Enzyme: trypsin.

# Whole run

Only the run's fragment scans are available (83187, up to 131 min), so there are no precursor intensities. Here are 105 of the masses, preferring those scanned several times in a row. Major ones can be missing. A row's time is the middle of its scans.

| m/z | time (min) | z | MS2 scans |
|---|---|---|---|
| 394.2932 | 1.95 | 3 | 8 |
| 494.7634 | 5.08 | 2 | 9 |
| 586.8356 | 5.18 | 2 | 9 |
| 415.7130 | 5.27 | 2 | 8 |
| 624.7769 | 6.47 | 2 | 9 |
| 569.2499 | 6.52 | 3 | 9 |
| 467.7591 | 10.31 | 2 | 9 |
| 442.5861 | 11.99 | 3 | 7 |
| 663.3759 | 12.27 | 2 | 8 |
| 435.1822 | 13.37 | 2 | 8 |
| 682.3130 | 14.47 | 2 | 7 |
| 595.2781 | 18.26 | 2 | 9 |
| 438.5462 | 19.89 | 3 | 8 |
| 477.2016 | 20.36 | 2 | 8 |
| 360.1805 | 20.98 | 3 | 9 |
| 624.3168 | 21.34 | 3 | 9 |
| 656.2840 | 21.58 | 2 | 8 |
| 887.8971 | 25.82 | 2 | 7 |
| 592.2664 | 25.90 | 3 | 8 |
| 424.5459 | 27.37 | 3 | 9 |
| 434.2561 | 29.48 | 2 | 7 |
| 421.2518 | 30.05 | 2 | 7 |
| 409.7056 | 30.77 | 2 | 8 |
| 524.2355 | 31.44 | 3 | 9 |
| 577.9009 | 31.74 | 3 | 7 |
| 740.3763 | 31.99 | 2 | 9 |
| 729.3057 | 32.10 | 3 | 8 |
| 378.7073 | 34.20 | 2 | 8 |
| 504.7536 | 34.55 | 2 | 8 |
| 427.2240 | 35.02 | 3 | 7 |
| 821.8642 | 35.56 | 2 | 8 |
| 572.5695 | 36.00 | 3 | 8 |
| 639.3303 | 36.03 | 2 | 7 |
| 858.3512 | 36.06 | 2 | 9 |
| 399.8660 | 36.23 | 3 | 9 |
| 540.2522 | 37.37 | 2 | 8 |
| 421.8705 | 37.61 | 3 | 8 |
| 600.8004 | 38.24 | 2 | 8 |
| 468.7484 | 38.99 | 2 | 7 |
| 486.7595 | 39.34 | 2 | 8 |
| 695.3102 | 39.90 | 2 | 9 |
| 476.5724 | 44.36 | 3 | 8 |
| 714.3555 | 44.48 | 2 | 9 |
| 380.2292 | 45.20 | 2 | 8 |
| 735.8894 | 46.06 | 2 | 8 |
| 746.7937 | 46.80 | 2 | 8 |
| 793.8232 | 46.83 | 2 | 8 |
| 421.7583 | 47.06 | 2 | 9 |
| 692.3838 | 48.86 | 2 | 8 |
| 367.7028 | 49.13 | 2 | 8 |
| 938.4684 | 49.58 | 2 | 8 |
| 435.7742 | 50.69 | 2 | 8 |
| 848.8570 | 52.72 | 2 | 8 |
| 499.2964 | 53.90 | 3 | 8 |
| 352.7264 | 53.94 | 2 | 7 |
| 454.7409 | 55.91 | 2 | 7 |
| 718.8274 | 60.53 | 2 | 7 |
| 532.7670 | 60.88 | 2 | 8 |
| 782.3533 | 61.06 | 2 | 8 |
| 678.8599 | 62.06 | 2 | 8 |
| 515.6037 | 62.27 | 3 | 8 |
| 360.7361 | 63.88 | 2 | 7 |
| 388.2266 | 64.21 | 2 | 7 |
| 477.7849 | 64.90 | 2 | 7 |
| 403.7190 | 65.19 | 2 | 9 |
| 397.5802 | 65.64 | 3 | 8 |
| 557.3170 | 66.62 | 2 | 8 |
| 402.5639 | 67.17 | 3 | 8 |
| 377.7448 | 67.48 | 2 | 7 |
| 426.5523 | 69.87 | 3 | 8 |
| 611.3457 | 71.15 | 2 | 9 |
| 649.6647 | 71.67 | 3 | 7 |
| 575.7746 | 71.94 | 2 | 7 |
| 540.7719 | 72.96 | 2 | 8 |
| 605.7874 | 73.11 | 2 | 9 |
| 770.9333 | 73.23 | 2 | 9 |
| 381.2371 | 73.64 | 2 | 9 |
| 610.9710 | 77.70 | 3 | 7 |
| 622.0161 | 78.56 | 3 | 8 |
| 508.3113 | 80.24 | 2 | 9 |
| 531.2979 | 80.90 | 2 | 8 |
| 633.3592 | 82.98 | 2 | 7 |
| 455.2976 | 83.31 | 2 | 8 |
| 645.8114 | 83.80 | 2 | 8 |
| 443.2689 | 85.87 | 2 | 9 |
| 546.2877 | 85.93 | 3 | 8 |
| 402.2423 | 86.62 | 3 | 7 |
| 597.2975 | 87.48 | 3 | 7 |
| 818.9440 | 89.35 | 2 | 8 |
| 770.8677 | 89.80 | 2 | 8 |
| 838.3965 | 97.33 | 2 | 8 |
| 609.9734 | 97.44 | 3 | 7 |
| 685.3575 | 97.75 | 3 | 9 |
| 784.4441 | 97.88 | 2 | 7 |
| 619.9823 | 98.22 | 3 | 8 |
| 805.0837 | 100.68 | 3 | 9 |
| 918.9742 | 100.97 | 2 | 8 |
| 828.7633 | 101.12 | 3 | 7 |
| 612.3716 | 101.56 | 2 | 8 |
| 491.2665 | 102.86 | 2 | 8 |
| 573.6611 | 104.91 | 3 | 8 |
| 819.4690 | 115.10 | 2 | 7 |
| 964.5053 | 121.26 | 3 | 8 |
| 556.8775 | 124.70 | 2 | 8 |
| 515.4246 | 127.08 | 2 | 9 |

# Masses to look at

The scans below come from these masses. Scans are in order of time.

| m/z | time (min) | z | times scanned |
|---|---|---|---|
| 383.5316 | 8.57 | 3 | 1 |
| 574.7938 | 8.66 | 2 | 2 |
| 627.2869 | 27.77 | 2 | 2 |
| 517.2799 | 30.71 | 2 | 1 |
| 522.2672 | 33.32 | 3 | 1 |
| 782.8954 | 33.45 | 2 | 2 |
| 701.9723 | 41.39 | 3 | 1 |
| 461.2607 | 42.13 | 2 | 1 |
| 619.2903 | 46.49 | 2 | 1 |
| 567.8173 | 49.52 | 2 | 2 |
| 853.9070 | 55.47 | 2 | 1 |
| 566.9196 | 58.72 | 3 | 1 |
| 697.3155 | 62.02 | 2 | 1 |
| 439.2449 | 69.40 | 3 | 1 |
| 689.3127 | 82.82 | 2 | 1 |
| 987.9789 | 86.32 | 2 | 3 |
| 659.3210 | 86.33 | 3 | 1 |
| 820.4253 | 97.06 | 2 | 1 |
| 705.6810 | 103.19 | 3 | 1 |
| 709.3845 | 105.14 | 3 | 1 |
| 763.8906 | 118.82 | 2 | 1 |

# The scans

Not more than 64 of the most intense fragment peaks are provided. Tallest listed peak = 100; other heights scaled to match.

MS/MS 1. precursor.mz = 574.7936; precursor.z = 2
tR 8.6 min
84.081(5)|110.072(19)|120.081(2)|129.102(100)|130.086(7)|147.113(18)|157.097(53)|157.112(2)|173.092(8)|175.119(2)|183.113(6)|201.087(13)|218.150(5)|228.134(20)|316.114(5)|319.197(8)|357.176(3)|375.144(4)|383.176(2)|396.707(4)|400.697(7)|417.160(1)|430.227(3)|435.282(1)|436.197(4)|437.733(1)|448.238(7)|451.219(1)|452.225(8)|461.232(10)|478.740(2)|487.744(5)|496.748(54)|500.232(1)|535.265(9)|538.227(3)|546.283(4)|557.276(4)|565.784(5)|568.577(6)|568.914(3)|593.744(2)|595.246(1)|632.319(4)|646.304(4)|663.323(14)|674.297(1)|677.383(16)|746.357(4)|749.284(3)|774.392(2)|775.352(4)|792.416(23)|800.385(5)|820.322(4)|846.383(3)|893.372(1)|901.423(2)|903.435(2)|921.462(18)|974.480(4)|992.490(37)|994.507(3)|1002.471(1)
Candidate sequences:
1. GVAEDTKETAK, 99%
Ions assigned: 129.10 -> a2; 496.75 -> y9²⁺; 157.10 -> b2; 992.49 -> y9; 792.42 -> y7; 228.13 -> b3; 147.11 -> y1; 677.38 -> y6; 201.09 -> internal AE; 461.23 -> y8²⁺; 452.23 -> y8-H2O²⁺; 319.20 -> y3; 173.09 -> internal TA; 448.24 -> y4; 130.09 -> y1-NH3; 84.08 -> immonium K-NH3; 487.74 -> y9-H2O²⁺; 565.78 -> prec-H2O²⁺; 316.11 -> internal AED; 218.15 -> y2; 974.48 -> y9-H2O; 396.71 -> y7²⁺; 546.28 -> y10²⁺; 357.18 -> b4; 430.23 -> y4-H2O; 903.44 -> y8-H2O; 774.39 -> y7-H2O; 417.16 -> internal AEDT; 1002.47 -> b10
Probably mixed in: RC(cam)TC(cam)NGATHQVTC(cam)R, charge 3, m/z 574.25; its peaks: 175.12 -> y1; 436.20 -> y3; 535.27 -> y4; 663.32 -> y5; 749.28 -> b6; 800.39 -> y6; 820.32 -> b7

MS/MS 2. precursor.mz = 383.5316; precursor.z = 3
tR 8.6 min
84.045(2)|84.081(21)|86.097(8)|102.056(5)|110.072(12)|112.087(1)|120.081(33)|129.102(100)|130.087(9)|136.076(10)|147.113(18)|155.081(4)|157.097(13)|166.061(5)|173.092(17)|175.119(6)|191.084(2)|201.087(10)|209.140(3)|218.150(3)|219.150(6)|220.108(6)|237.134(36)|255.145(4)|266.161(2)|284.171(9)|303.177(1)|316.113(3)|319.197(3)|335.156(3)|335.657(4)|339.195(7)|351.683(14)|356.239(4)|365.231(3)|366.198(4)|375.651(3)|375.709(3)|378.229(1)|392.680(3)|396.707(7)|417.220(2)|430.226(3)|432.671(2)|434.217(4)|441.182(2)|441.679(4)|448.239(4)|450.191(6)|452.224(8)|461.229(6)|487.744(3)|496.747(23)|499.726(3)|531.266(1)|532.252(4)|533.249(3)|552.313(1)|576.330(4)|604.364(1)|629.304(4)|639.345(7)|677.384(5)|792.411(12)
The same neutral mass as scan 1, at another charge and at about the same time. Recurring here: scan 1's y2, y3, y4, y6, y7, y7²⁺, y8²⁺ and y9²⁺.
Candidate sequences:
1. GVAEDTKETAK, 99%
Ions assigned: 129.10 -> a2; 496.75 -> y9²⁺; 84.08 -> immonium K-NH3; 147.11 -> y1; 173.09 -> internal TA; 157.10 -> b2; 792.41 -> y7; 201.09 -> internal AE; 130.09 -> y1-NH3; 452.22 -> y8-H2O²⁺; 396.71 -> y7²⁺; 339.20 -> y6²⁺; 461.23 -> y8²⁺; 102.06 -> immonium E; 677.38 -> y6; 155.08 -> internal TA-H2O; 448.24 -> y4; 576.33 -> y5; 487.74 -> y9-H2O²⁺; 319.20 -> y3; 316.11 -> internal AED; 430.23 -> y4-H2O; 218.15 -> y2; 84.05 -> immonium E-H2O

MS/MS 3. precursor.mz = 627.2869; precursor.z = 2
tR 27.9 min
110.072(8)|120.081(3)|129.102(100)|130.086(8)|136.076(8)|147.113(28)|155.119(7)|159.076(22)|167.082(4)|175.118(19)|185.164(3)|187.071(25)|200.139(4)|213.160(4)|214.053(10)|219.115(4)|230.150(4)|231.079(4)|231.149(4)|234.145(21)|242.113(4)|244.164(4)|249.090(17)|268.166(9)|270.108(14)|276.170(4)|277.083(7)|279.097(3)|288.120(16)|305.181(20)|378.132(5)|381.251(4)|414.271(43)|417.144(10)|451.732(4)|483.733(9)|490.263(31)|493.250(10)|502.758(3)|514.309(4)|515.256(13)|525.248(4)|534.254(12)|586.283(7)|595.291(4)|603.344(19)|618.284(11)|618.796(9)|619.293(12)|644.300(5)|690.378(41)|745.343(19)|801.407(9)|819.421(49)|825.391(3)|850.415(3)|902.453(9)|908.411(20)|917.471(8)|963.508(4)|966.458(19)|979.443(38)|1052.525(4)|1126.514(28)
Candidate sequences:
1. DATM(ox)ESLGQASK, 99%
Ions assigned: 129.10 -> y1-H2O; 819.42 -> y8; 690.38 -> y7; 490.26 -> y5; 147.11 -> y1; 187.07 -> b2; 159.08 -> a2; 234.15 -> y2; 305.18 -> y3; 966.46 -> y9; 603.34 -> y6; 249.09 -> internal TM(ox); 288.12 -> b3; 270.11 -> b3-H2O; 534.25 -> y10²⁺; 618.28 -> prec-H2O²⁺; 417.14 -> b4-H2O; 801.41 -> y8-H2O; 483.73 -> y9²⁺; 902.45 -> y9-CH4SO; 130.09 -> y1-NH3; 277.08 -> internal M(ox)E; 378.13 -> internal TM(ox)E; 231.08 -> internal TM(ox)-H2O; 525.25 -> y10-H2O²⁺; 451.73 -> y9-CH4SO²⁺; 595.29 -> prec-CH4SO²⁺

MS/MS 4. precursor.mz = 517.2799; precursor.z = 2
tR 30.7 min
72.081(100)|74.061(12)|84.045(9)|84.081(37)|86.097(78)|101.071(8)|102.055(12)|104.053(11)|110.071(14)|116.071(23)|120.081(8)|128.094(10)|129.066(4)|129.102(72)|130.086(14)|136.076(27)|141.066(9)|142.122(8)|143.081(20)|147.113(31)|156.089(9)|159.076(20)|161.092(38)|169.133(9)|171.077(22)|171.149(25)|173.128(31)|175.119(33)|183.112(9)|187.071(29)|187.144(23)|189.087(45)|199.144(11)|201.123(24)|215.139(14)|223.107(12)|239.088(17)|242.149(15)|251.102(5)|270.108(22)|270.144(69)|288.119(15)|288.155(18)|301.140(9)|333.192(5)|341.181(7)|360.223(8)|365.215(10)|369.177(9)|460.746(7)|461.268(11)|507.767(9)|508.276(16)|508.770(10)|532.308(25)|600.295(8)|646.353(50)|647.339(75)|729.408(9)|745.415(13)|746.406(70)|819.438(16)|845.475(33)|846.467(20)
Candidate sequences:
1. STVVDATNVK, 99%
Ions assigned: 72.08 -> immonium V; 647.34 -> y6; 129.10 -> y1-H2O; 746.41 -> y7; 270.14 -> b3-H2O; 189.09 -> b2; 161.09 -> a2; 84.08 -> immonium K-NH3; 845.48 -> y8; 173.13 -> internal TV-CO; 147.11 -> y1; 187.07 -> internal DA; 171.15 -> internal VV-CO; 532.31 -> y5; 201.12 -> internal TV; 171.08 -> b2-H2O; 270.11 -> internal DAT-H2O; 159.08 -> internal DA-CO; 288.16 -> b3; 508.28 -> prec-H2O²⁺; 288.12 -> internal DAT; 130.09 -> y1-NH3; 74.06 -> immonium T; 461.27 -> y4; 199.14 -> internal VV; 508.77 -> prec-NH3²⁺; 183.11 -> internal TV-H2O; 360.22 -> y3

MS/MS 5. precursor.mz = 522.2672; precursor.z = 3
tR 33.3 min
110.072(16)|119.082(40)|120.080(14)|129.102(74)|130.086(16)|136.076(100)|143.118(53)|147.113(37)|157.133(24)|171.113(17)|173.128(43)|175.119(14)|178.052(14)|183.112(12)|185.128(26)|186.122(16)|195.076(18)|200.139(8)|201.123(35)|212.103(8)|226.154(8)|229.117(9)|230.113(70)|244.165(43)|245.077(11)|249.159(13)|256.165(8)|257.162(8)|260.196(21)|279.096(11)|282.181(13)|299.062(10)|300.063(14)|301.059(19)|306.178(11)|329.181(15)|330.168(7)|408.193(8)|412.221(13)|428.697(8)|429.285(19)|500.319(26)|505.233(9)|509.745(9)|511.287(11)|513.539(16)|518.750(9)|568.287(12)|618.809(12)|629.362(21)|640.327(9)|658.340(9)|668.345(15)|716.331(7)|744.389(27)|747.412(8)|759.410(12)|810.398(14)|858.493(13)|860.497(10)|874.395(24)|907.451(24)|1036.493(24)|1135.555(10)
Candidate sequences:
1. TQVTVEYDEAGKPK, 99%
Ions assigned: 136.08 -> immonium Y; 129.10 -> y1-H2O; 230.11 -> b2; 173.13 -> internal VT-CO; 244.17 -> y2; 147.11 -> y1; 201.12 -> internal VT; 744.39 -> y7; 500.32 -> y5; 1036.49 -> y9; 907.45 -> y8; 629.36 -> y6; 429.29 -> y4; 186.12 -> internal GK; 130.09 -> y1-NH3; 668.35 -> y12²⁺; 329.18 -> b3; 412.22 -> b4-H2O; 568.29 -> y10²⁺; 618.81 -> y11²⁺; 183.11 -> internal VT-H2O; 279.10 -> internal YD; 245.08 -> internal DE; 511.29 -> b5-H2O; 306.18 -> y6-H2O²⁺; 1135.56 -> y10; 229.12 -> internal VE; 518.75 -> y9²⁺; 658.34 -> b6; 509.75 -> y9-H2O²⁺; 640.33 -> b6-H2O; 212.10 -> b2-H2O; 257.16 -> internal AGK; 226.15 -> y2-H2O; 330.17 -> internal TVE

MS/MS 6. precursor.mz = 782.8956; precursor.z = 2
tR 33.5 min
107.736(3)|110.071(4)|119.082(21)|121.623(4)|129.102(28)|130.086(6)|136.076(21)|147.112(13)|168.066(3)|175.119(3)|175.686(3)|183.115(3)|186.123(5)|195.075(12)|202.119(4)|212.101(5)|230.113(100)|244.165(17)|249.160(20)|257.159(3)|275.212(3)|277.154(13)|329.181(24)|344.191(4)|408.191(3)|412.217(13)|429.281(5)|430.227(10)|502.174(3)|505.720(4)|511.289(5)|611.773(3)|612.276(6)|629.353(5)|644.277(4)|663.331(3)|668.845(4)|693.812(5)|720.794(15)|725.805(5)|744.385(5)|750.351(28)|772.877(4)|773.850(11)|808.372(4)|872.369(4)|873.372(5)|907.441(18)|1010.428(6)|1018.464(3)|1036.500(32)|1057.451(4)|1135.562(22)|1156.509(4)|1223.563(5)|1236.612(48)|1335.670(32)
The same neutral mass as scan 5, at another charge and at about the same time. Shared peaks include that scan's y1, y2, y4, y6, y7, y8, y9 and y10.
Candidate sequences:
1. TQVTVEYDEAGKPK, 99%
Ions assigned: 230.11 -> b2; 1236.61 -> y11; 1036.50 -> y9; 1335.67 -> y12; 129.10 -> y1-H2O; 329.18 -> b3; 1135.56 -> y10; 136.08 -> immonium Y; 907.44 -> y8; 244.17 -> y2; 412.22 -> b4-H2O; 147.11 -> y1; 430.23 -> b4; 130.09 -> y1-NH3; 186.12 -> internal GK; 429.28 -> y4; 744.39 -> y7; 511.29 -> b5-H2O; 212.10 -> b2-H2O; 629.35 -> y6; 202.12 -> a2; 257.16 -> internal AGK

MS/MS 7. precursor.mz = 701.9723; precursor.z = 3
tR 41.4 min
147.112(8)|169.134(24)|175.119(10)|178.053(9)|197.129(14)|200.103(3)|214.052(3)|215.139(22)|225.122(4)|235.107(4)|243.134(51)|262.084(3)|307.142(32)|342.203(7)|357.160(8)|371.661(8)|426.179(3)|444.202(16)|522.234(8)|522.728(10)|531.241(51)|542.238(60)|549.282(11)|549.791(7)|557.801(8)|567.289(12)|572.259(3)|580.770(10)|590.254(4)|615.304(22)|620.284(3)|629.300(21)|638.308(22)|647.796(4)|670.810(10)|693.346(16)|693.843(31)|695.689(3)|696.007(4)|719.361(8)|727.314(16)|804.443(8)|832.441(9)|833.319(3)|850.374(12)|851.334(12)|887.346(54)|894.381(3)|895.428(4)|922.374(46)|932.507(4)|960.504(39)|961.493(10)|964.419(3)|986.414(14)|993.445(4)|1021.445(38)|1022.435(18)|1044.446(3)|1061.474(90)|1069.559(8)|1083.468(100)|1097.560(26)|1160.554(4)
Candidate sequences:
1. KATC(cam)EC(cam)TAVPVC(cam)C(cam)GTAYR, 99%
Ions assigned: 1083.47 -> y9; 542.24 -> y9²⁺; 887.35 -> y7; 922.37 -> b8; 1021.45 -> b9; 727.31 -> y6; 986.41 -> y8; 567.29 -> y5; 851.33 -> b7; 549.28 -> y5-H2O; 175.12 -> y1; 357.16 -> internal PVC(cam); 590.25 -> b5; 993.45 -> a9; 833.32 -> b7-H2O; 894.38 -> a8; 426.18 -> b7²⁺
Probably mixed in: RLGMFNIQHC(cam)K, charge 2, m/z 702.35; its peaks: 147.11 -> y1; 307.14 -> y2; 444.20 -> y3; 572.26 -> y4; 719.36 -> b6; 960.50 -> b8; 1097.56 -> b9

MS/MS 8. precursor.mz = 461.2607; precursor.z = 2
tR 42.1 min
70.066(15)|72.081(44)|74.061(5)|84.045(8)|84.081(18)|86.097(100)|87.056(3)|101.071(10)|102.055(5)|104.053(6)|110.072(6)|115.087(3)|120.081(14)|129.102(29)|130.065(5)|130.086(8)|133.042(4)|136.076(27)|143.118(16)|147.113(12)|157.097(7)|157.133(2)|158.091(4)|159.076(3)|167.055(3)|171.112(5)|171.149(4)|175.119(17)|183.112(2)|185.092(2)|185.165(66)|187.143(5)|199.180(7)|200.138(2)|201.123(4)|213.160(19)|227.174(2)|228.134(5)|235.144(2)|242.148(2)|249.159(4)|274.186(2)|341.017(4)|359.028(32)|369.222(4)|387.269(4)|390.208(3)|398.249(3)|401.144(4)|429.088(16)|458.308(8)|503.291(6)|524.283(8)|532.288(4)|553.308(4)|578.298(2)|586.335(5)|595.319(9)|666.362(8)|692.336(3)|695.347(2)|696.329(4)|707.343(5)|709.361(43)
Candidate sequences:
1. VINATFTR, 70%
2. other, 30%
Ions assigned: 86.10 -> immonium L/I; 185.17 -> a2; 72.08 -> immonium V; 709.36 -> y6; 213.16 -> b2; 175.12 -> y1; 120.08 -> immonium F; 595.32 -> y5; 524.28 -> y4; 74.06 -> immonium T; 228.13 -> internal IN; 158.09 -> y1-NH3; 87.06 -> immonium N; 692.34 -> y6-NH3; 200.14 -> internal IN-CO; 578.30 -> y5-NH3

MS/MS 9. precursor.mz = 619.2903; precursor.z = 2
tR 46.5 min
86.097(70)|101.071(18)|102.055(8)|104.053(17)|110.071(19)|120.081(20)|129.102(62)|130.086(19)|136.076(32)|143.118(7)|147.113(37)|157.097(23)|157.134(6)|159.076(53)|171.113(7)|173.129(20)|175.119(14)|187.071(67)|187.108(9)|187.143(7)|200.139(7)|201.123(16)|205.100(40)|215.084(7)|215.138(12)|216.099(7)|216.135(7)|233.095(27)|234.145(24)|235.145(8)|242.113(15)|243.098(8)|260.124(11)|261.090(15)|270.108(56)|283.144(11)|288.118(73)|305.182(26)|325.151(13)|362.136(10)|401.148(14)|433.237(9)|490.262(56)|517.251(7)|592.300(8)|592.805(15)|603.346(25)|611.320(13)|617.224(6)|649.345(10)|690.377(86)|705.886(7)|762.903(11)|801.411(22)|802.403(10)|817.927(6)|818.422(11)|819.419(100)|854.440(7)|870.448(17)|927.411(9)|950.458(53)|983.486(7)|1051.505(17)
Against scan 3, the neutral mass is about 15.99 Da lighter. The peaks in common include scan 3's b3, y1, y2, y3, y5, y6, y7 and y8. Shifted by that mass: scan 3's y9 to 950.46.
Candidate sequences:
1. DATMESLGQASK, 99%
Ions assigned: 819.42 -> y8; 690.38 -> y7; 288.12 -> b3; 86.10 -> immonium L/I; 187.07 -> b2; 129.10 -> y1-H2O; 270.11 -> b3-H2O; 490.26 -> y5; 950.46 -> y9; 159.08 -> a2; 205.10 -> internal TM-CO; 147.11 -> y1; 233.10 -> internal TM; 305.18 -> y3; 603.35 -> y6; 234.15 -> y2; 801.41 -> y8-H2O; 173.13 -> internal SL-CO; 130.09 -> y1-NH3; 101.07 -> immonium Q; 1051.51 -> y10; 104.05 -> immonium M; 201.12 -> internal SL; 261.09 -> internal ME; 401.15 -> b4-H2O; 260.12 -> a3; 362.14 -> internal TME; 433.24 -> y4; 102.06 -> immonium E; 517.25 -> y10-H2O²⁺; 143.12 -> internal LG-CO; 171.11 -> internal LG; 215.08 -> internal TM-H2O; 216.14 -> y2-H2O; 617.22 -> b6-H2O

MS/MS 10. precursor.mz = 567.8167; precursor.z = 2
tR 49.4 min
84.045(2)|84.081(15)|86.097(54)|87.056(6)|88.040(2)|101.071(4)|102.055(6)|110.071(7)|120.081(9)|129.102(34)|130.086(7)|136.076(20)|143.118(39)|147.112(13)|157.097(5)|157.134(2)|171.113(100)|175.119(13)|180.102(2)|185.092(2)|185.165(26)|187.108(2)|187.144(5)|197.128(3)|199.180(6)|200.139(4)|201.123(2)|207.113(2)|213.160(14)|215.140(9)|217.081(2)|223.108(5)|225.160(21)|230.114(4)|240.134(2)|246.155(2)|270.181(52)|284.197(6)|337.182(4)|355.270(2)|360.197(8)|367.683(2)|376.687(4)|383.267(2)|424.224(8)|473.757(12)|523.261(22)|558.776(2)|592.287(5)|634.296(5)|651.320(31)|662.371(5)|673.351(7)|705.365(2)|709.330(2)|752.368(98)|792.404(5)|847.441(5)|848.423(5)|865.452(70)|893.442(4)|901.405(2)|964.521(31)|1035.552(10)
Candidate sequences:
1. VAVLTQYNAR, 99%
Ions assigned: 171.11 -> b2; 752.37 -> y6; 865.45 -> y7; 86.10 -> immonium L/I; 270.18 -> b3; 143.12 -> a2; 964.52 -> y8; 651.32 -> y5; 185.17 -> internal VL-CO; 523.26 -> y4; 136.08 -> immonium Y; 213.16 -> internal VL; 175.12 -> y1; 473.76 -> y8-H2O²⁺; 1035.55 -> y9; 215.14 -> internal LT; 424.22 -> y7-H2O²⁺; 360.20 -> y3; 284.20 -> internal AVL; 87.06 -> immonium N; 187.14 -> internal LT-CO; 634.30 -> y5-NH3; 848.42 -> y7-NH3; 847.44 -> y7-H2O; 230.11 -> internal TQ; 376.69 -> y6²⁺; 101.07 -> immonium Q; 197.13 -> internal LT-H2O; 246.16 -> y2; 84.05 -> immonium Q-NH3; 383.27 -> b4; 355.27 -> a4; 367.68 -> y6-H2O²⁺

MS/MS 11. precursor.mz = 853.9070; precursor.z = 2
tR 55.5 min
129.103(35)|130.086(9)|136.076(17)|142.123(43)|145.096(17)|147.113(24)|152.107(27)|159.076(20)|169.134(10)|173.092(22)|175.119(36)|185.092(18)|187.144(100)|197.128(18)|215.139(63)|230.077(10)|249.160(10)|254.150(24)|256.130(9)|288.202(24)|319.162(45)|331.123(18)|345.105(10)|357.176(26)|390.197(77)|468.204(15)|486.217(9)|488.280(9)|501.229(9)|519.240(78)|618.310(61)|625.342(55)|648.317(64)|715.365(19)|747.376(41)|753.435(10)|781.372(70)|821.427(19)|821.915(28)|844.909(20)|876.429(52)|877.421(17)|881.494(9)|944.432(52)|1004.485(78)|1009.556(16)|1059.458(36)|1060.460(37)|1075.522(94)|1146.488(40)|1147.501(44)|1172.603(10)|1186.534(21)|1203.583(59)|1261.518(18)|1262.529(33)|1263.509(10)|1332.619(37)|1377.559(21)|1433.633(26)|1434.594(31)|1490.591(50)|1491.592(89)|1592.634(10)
Candidate sequences: unknown

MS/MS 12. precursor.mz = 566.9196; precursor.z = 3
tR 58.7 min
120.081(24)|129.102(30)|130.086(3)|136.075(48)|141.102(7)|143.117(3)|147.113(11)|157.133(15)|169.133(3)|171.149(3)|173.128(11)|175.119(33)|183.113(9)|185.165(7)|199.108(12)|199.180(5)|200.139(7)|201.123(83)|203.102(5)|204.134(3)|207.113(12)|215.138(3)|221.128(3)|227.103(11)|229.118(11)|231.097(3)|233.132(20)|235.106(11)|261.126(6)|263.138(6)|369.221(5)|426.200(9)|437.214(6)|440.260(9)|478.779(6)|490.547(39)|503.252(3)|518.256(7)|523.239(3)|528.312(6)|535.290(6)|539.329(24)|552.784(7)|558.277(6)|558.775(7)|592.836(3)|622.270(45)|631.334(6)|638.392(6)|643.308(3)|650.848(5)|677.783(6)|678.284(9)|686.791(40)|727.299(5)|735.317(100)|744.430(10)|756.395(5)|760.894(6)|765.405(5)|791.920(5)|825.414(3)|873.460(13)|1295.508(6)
Candidate sequences:
1. DLPENYDREEFDR via the M+1 peak, 99%
Ions assigned: 735.32 -> y11²⁺; 201.12 -> a2; 136.08 -> immonium Y; 622.27 -> y9²⁺; 686.79 -> y10²⁺; 490.55 -> y11³⁺; 175.12 -> y1; 120.08 -> immonium F; 199.11 -> internal PE-CO; 229.12 -> b2; 227.10 -> internal PE; 678.28 -> y10-H2O²⁺ 13C; 426.20 -> y6²⁺; 437.21 -> y3; 677.78 -> y10-H2O²⁺

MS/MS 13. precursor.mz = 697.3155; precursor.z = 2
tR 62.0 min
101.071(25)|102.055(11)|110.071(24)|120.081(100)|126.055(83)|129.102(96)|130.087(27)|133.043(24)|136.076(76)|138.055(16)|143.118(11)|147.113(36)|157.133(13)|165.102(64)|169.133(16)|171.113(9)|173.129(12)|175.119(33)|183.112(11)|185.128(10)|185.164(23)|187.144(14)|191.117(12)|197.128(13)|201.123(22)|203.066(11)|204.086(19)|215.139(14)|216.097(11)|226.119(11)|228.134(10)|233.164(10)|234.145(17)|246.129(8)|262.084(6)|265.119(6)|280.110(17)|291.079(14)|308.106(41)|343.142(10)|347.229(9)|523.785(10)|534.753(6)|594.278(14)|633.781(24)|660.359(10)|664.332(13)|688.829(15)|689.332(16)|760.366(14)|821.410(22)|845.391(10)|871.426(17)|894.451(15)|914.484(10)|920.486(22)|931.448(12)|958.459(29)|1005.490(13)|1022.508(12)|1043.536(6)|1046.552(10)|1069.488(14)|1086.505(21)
Candidate sequences:
1. FC(cam)QSFM(ox)TELSK, 90%
Ions assigned: 120.08 -> immonium F; 129.10 -> y1-H2O; 308.11 -> b2; 147.11 -> y1; 958.46 -> y8; 130.09 -> y1-NH3; 101.07 -> immonium Q; 133.04 -> immonium C(cam); 1086.51 -> y9; 234.15 -> y2; 871.43 -> y7; 280.11 -> a2; 894.45 -> y8-CH4SO; 1069.49 -> y9-NH3; 1022.51 -> y9-CH4SO; 102.06 -> immonium E; 660.36 -> y6-CH4SO; 347.23 -> y3; 534.75 -> y9-H2O²⁺

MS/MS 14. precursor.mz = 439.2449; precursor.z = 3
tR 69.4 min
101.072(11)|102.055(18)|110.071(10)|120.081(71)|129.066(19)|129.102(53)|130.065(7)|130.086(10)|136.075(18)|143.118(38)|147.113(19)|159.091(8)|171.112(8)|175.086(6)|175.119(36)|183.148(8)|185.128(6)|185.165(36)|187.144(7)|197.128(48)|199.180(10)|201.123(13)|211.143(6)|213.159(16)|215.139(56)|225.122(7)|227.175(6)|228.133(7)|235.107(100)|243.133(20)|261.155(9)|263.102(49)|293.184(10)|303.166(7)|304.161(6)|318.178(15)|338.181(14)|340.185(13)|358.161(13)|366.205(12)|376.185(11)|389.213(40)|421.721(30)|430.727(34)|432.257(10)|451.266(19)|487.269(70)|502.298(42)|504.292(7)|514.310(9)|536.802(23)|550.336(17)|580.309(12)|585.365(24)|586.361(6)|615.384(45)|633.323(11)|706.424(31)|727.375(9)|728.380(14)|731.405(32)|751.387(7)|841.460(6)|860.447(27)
Candidate sequences:
1. EIVLEDIAKER via the M+1 peak, 90%
Ions assigned: 487.27 -> y8²⁺; 215.14 -> a2; 175.12 -> y1; 430.73 -> y7²⁺; 731.41 -> y6; 421.72 -> y7-H2O²⁺; 860.45 -> y7; 536.80 -> y9²⁺; 243.13 -> b2; 102.06 -> a1; 358.16 -> internal LED; 366.21 -> y6²⁺; 432.26 -> y3; 225.12 -> b2-H2O; 304.16 -> y2

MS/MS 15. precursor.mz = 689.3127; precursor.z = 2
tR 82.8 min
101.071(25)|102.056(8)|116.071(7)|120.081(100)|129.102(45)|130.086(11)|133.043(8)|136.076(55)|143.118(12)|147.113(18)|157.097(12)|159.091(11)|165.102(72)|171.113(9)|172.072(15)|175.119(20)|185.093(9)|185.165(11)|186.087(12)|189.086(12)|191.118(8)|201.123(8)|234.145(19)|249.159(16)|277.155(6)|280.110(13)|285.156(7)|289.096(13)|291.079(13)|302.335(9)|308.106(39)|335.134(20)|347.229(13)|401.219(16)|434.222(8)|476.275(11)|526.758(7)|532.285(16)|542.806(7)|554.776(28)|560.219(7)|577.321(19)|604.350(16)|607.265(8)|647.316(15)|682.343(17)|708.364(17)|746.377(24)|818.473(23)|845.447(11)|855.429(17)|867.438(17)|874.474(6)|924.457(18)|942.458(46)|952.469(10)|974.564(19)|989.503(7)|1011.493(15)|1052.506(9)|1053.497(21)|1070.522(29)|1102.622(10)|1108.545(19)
Compared with scan 13, the neutral mass is about 16.01 Da lighter. Recurring here: that scan's b2, y1, y2 and y3. Moved by the same mass: that scan's y7 to 855.43, y8 to 942.46, y9 to 1070.52.
Candidate sequences:
1. FC(cam)QSFMTELSK, 99%
Ions assigned: 120.08 -> immonium F; 942.46 -> y8; 129.10 -> y1-H2O; 308.11 -> b2; 1070.52 -> y9; 101.07 -> immonium Q; 1053.50 -> y9-NH3; 234.15 -> y2; 577.32 -> y5; 924.46 -> y8-H2O; 147.11 -> y1; 855.43 -> y7; 708.36 -> y6; 280.11 -> a2; 347.23 -> y3; 130.09 -> y1-NH3; 476.28 -> y4; 1052.51 -> y9-H2O; 607.27 -> y10-NH3²⁺; 133.04 -> immonium C(cam); 102.06 -> immonium E; 526.76 -> y9-H2O²⁺

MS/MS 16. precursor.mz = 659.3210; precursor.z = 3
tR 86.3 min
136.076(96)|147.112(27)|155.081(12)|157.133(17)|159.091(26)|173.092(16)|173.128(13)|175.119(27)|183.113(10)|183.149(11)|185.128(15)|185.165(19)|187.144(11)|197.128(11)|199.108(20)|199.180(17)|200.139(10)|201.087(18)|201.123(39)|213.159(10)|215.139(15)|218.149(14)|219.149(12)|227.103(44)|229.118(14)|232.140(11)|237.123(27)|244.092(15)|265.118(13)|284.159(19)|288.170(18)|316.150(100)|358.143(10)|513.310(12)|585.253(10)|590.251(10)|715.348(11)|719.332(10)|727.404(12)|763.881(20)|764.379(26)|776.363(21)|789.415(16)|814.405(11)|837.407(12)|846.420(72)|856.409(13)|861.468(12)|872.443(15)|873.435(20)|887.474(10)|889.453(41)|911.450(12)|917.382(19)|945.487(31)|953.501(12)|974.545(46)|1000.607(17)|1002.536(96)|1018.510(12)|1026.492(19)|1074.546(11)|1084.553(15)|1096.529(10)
Candidate sequences:
1. ATEATEAGADIVGDDDLIAK via the M+1 peak, 90%
Ions assigned: 846.42 -> y8; 201.12 -> y2-NH3; 945.49 -> y9; 147.11 -> y1; 917.38 -> b10; 173.09 -> b2; 218.15 -> y2; 837.41 -> y17²⁺; 155.08 -> b2-H2O; 200.14 -> y2-H2O; 585.25 -> b6-H2O

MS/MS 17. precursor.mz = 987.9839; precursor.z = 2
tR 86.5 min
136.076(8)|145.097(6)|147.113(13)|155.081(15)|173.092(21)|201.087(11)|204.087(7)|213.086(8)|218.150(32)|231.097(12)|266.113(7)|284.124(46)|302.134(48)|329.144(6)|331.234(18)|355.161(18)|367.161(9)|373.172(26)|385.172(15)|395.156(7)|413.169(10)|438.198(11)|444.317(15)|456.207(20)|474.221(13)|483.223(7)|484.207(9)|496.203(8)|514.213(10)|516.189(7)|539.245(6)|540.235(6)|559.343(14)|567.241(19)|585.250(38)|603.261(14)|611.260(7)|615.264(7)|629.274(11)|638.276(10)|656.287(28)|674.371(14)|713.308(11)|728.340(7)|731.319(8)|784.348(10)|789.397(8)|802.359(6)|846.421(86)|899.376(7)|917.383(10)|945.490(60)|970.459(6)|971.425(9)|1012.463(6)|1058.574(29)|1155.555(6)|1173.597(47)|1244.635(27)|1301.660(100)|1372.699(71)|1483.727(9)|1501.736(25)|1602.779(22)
Candidate sequences:
1. ATEATEAGADIVGDDDLIAK, 99%
Ions assigned: 1301.66 -> y13; 846.42 -> y8; 1372.70 -> y14; 945.49 -> y9; 302.13 -> b3; 1173.60 -> y11; 284.12 -> b3-H2O; 585.25 -> b6-H2O; 218.15 -> y2; 1058.57 -> y10; 656.29 -> b7-H2O; 1244.64 -> y12; 373.17 -> b4; 1501.74 -> y15; 1602.78 -> y16; 173.09 -> b2; 456.21 -> b5-H2O; 331.23 -> y3; 355.16 -> b4-H2O; 444.32 -> y4; 155.08 -> b2-H2O; 559.34 -> y5; 603.26 -> b6; 674.37 -> y6; 474.22 -> b5; 147.11 -> y1; 231.10 -> internal TE; 201.09 -> internal EA; 713.31 -> b8-H2O; 917.38 -> b10; 784.35 -> b9-H2O; 1483.73 -> y15-H2O; 213.09 -> internal TE-H2O; 789.40 -> y7; 731.32 -> b8; 899.38 -> b10-H2O; 802.36 -> b9; 145.10 -> a2; 1012.46 -> b11-H2O; 329.14 -> internal EAGA

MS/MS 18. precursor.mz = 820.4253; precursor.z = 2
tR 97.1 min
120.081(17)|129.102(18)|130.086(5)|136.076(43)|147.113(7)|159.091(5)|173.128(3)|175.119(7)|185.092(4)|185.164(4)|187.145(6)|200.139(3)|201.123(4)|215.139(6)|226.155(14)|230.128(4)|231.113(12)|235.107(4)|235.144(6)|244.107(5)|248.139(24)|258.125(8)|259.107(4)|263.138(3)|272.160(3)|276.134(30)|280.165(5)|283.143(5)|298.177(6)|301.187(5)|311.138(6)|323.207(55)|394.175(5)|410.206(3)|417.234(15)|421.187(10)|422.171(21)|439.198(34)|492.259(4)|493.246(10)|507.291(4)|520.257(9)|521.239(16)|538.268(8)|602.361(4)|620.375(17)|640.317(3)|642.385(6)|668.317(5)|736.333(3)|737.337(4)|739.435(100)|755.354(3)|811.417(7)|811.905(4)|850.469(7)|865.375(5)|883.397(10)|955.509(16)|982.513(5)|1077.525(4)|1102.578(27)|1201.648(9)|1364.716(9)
Candidate sequences:
1. QFYVFSEPPKPSIT, 99%
Ions assigned: 739.44 -> y7; 323.21 -> internal PPK; 136.08 -> immonium Y; 439.20 -> b3; 276.13 -> b2; 1102.58 -> y10; 248.14 -> a2; 422.17 -> b3-NH3; 120.08 -> immonium F; 620.38 -> internal PPKPSI; 955.51 -> y9; 521.24 -> b4-NH3; 417.23 -> y4; 226.16 -> internal PK; 421.19 -> b3-H2O; 883.40 -> b7-H2O; 1364.72 -> y12; 1201.65 -> y11; 520.26 -> b4-H2O; 258.13 -> b2-H2O; 538.27 -> b4; 850.47 -> y8-H2O; 811.42 -> prec-H2O²⁺; 215.14 -> y2-H2O; 311.14 -> internal FY; 642.39 -> y6; 298.18 -> internal PSI; 235.14 -> internal YV-CO; 280.17 -> internal PSI-H2O; 283.14 -> internal FY-CO; 811.91 -> prec-NH3²⁺; 201.12 -> internal SI; 185.09 -> internal PS; 259.11 -> b2-NH3; 507.29 -> internal PPKPS; 235.11 -> internal FS; 410.21 -> internal FYV; 263.14 -> internal YV; 173.13 -> internal SI-CO

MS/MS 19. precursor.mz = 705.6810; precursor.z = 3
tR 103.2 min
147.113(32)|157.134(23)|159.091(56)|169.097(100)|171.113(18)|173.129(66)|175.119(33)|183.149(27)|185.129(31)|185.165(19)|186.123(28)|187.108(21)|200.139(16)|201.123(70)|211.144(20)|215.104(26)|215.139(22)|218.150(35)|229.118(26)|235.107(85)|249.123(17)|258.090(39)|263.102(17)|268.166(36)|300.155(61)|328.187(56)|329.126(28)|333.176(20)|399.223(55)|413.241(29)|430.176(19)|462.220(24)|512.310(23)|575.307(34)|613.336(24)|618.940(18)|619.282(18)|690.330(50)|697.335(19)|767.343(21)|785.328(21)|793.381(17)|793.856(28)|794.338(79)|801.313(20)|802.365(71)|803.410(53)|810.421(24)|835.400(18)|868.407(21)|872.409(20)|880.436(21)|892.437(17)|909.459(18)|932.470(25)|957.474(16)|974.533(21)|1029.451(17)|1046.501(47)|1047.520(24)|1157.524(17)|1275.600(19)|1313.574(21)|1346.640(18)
Candidate sequences:
1. VDLALPC(cam)ATQNELDIEDAK, 99%
Ions assigned: 802.37 -> y14²⁺; 201.12 -> y2-NH3; 300.16 -> internal DLA; 328.19 -> b3; 399.22 -> b4; 803.41 -> y7; 690.33 -> y6; 1046.50 -> y9; 218.15 -> y2; 575.31 -> y5; 147.11 -> y1; 413.24 -> internal DLAL; 793.86 -> y14-NH3²⁺; 329.13 -> internal PC(cam)A; 215.10 -> b2; 932.47 -> y8; 462.22 -> y4; 512.31 -> b5; 187.11 -> a2; 333.18 -> y3; 1275.60 -> y11; 430.18 -> internal PC(cam)AT; 1346.64 -> y12; 1157.52 -> y10-NH3; 200.14 -> y2-H2O

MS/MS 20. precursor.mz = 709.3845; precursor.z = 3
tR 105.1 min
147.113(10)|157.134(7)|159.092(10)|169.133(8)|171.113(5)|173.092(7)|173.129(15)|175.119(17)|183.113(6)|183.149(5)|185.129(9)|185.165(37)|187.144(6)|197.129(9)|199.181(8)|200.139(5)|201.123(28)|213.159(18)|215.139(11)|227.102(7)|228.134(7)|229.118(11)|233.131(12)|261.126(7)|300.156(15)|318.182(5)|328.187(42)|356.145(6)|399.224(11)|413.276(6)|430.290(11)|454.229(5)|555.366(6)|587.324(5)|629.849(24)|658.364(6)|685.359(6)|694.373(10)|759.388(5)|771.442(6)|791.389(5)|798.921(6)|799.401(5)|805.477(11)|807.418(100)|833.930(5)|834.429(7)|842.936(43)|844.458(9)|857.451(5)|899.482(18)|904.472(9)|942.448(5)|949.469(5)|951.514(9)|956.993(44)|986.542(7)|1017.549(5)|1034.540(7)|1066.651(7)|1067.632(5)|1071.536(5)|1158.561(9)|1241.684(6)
Candidate sequences:
1. LVDIAPEEPGAIDFIDRVR via the M+1 peak, 99%
Ions assigned: 807.42 -> y14²⁺; 956.99 -> y17²⁺; 842.94 -> y15²⁺; 328.19 -> b3; 185.17 -> a2; 201.12 -> internal DI-CO; 629.85 -> y11²⁺; 899.48 -> y16²⁺; 213.16 -> b2; 175.12 -> y1; 300.16 -> internal DIA; 430.29 -> y3; 229.12 -> internal DI; 805.48 -> y6; 399.22 -> internal VDIA; 694.37 -> y12²⁺; 185.13 -> internal IA; 157.13 -> internal IA-CO; 834.43 -> y15-NH3²⁺; 227.10 -> internal PE; 356.15 -> internal PEE; 685.36 -> y12-H2O²⁺; 833.93 -> y15-H2O²⁺; 454.23 -> internal PGAID

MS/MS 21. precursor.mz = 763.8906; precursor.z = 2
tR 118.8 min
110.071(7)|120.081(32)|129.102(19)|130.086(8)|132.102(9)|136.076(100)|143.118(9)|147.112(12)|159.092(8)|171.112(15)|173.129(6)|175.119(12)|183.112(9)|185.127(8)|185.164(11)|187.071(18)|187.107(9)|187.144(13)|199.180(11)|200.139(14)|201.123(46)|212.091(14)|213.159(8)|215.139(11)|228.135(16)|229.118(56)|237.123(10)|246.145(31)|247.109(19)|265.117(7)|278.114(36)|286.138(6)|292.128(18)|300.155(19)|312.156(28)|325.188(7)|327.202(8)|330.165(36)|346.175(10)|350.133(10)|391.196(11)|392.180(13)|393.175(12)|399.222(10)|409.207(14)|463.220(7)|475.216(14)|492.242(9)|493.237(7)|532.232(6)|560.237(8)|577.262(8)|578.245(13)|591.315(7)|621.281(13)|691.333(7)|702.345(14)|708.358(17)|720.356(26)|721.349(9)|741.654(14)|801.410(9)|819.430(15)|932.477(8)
Candidate sequences:
1. DLTYQVVLGEYNL, 99%
Ions assigned: 136.08 -> immonium Y; 229.12 -> b2; 201.12 -> a2; 278.11 -> internal YN; 330.17 -> b3; 246.15 -> y2; 312.16 -> b3-H2O; 720.36 -> b6; 300.16 -> internal LGE; 247.11 -> internal TY-H2O; 292.13 -> internal YQ; 187.07 -> internal GE; 708.36 -> y6; 228.14 -> y2-H2O; 171.11 -> internal LG; 819.43 -> b7; 409.21 -> y3; 475.22 -> b4-H2O; 702.35 -> b6-H2O; 621.28 -> b5; 187.14 -> internal LT-CO; 578.25 -> y5-NH3; 392.18 -> y3-NH3; 393.18 -> internal TYQ; 391.20 -> y3-H2O; 185.16 -> internal VL-CO; 215.14 -> internal LT; 399.22 -> internal VLGE; 350.13 -> internal GEY; 237.12 -> internal TY-CO; 492.24 -> internal TYQV; 143.12 -> internal LG-CO; 801.41 -> b7-H2O; 132.10 -> y1; 577.26 -> y5-H2O; 327.20 -> internal QVV; 213.16 -> internal VL; 265.12 -> internal TY; 691.33 -> y6-NH3; 463.22 -> internal LGEY

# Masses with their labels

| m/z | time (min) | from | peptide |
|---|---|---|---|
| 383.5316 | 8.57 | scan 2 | GVAEDTKETAK |
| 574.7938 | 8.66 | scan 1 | GVAEDTKETAK |
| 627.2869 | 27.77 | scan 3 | DATM(ox)ESLGQASK |
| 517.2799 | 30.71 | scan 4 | STVVDATNVK |
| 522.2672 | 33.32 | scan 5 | TQVTVEYDEAGKPK |
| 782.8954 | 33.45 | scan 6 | TQVTVEYDEAGKPK |
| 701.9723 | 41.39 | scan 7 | KATC(cam)EC(cam)TAVPVC(cam)C(cam)GTAYR |
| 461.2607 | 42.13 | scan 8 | VINATFTR (uncertain) |
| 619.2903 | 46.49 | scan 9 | DATMESLGQASK |
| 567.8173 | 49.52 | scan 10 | VAVLTQYNAR |
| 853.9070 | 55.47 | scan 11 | not assigned |
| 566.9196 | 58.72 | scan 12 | DLPENYDREEFDR via the M+1 peak |
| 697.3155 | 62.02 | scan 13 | FC(cam)QSFM(ox)TELSK |
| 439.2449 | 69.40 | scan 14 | EIVLEDIAKER via the M+1 peak |
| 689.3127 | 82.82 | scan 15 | FC(cam)QSFMTELSK |
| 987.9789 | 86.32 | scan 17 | ATEATEAGADIVGDDDLIAK |
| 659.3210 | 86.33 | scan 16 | ATEATEAGADIVGDDDLIAK via the M+1 peak |
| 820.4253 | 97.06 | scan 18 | QFYVFSEPPKPSIT |
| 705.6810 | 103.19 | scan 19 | VDLALPC(cam)ATQNELDIEDAK |
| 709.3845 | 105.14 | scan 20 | LVDIAPEEPGAIDFIDRVR via the M+1 peak |
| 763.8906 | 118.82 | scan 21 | DLTYQVVLGEYNL |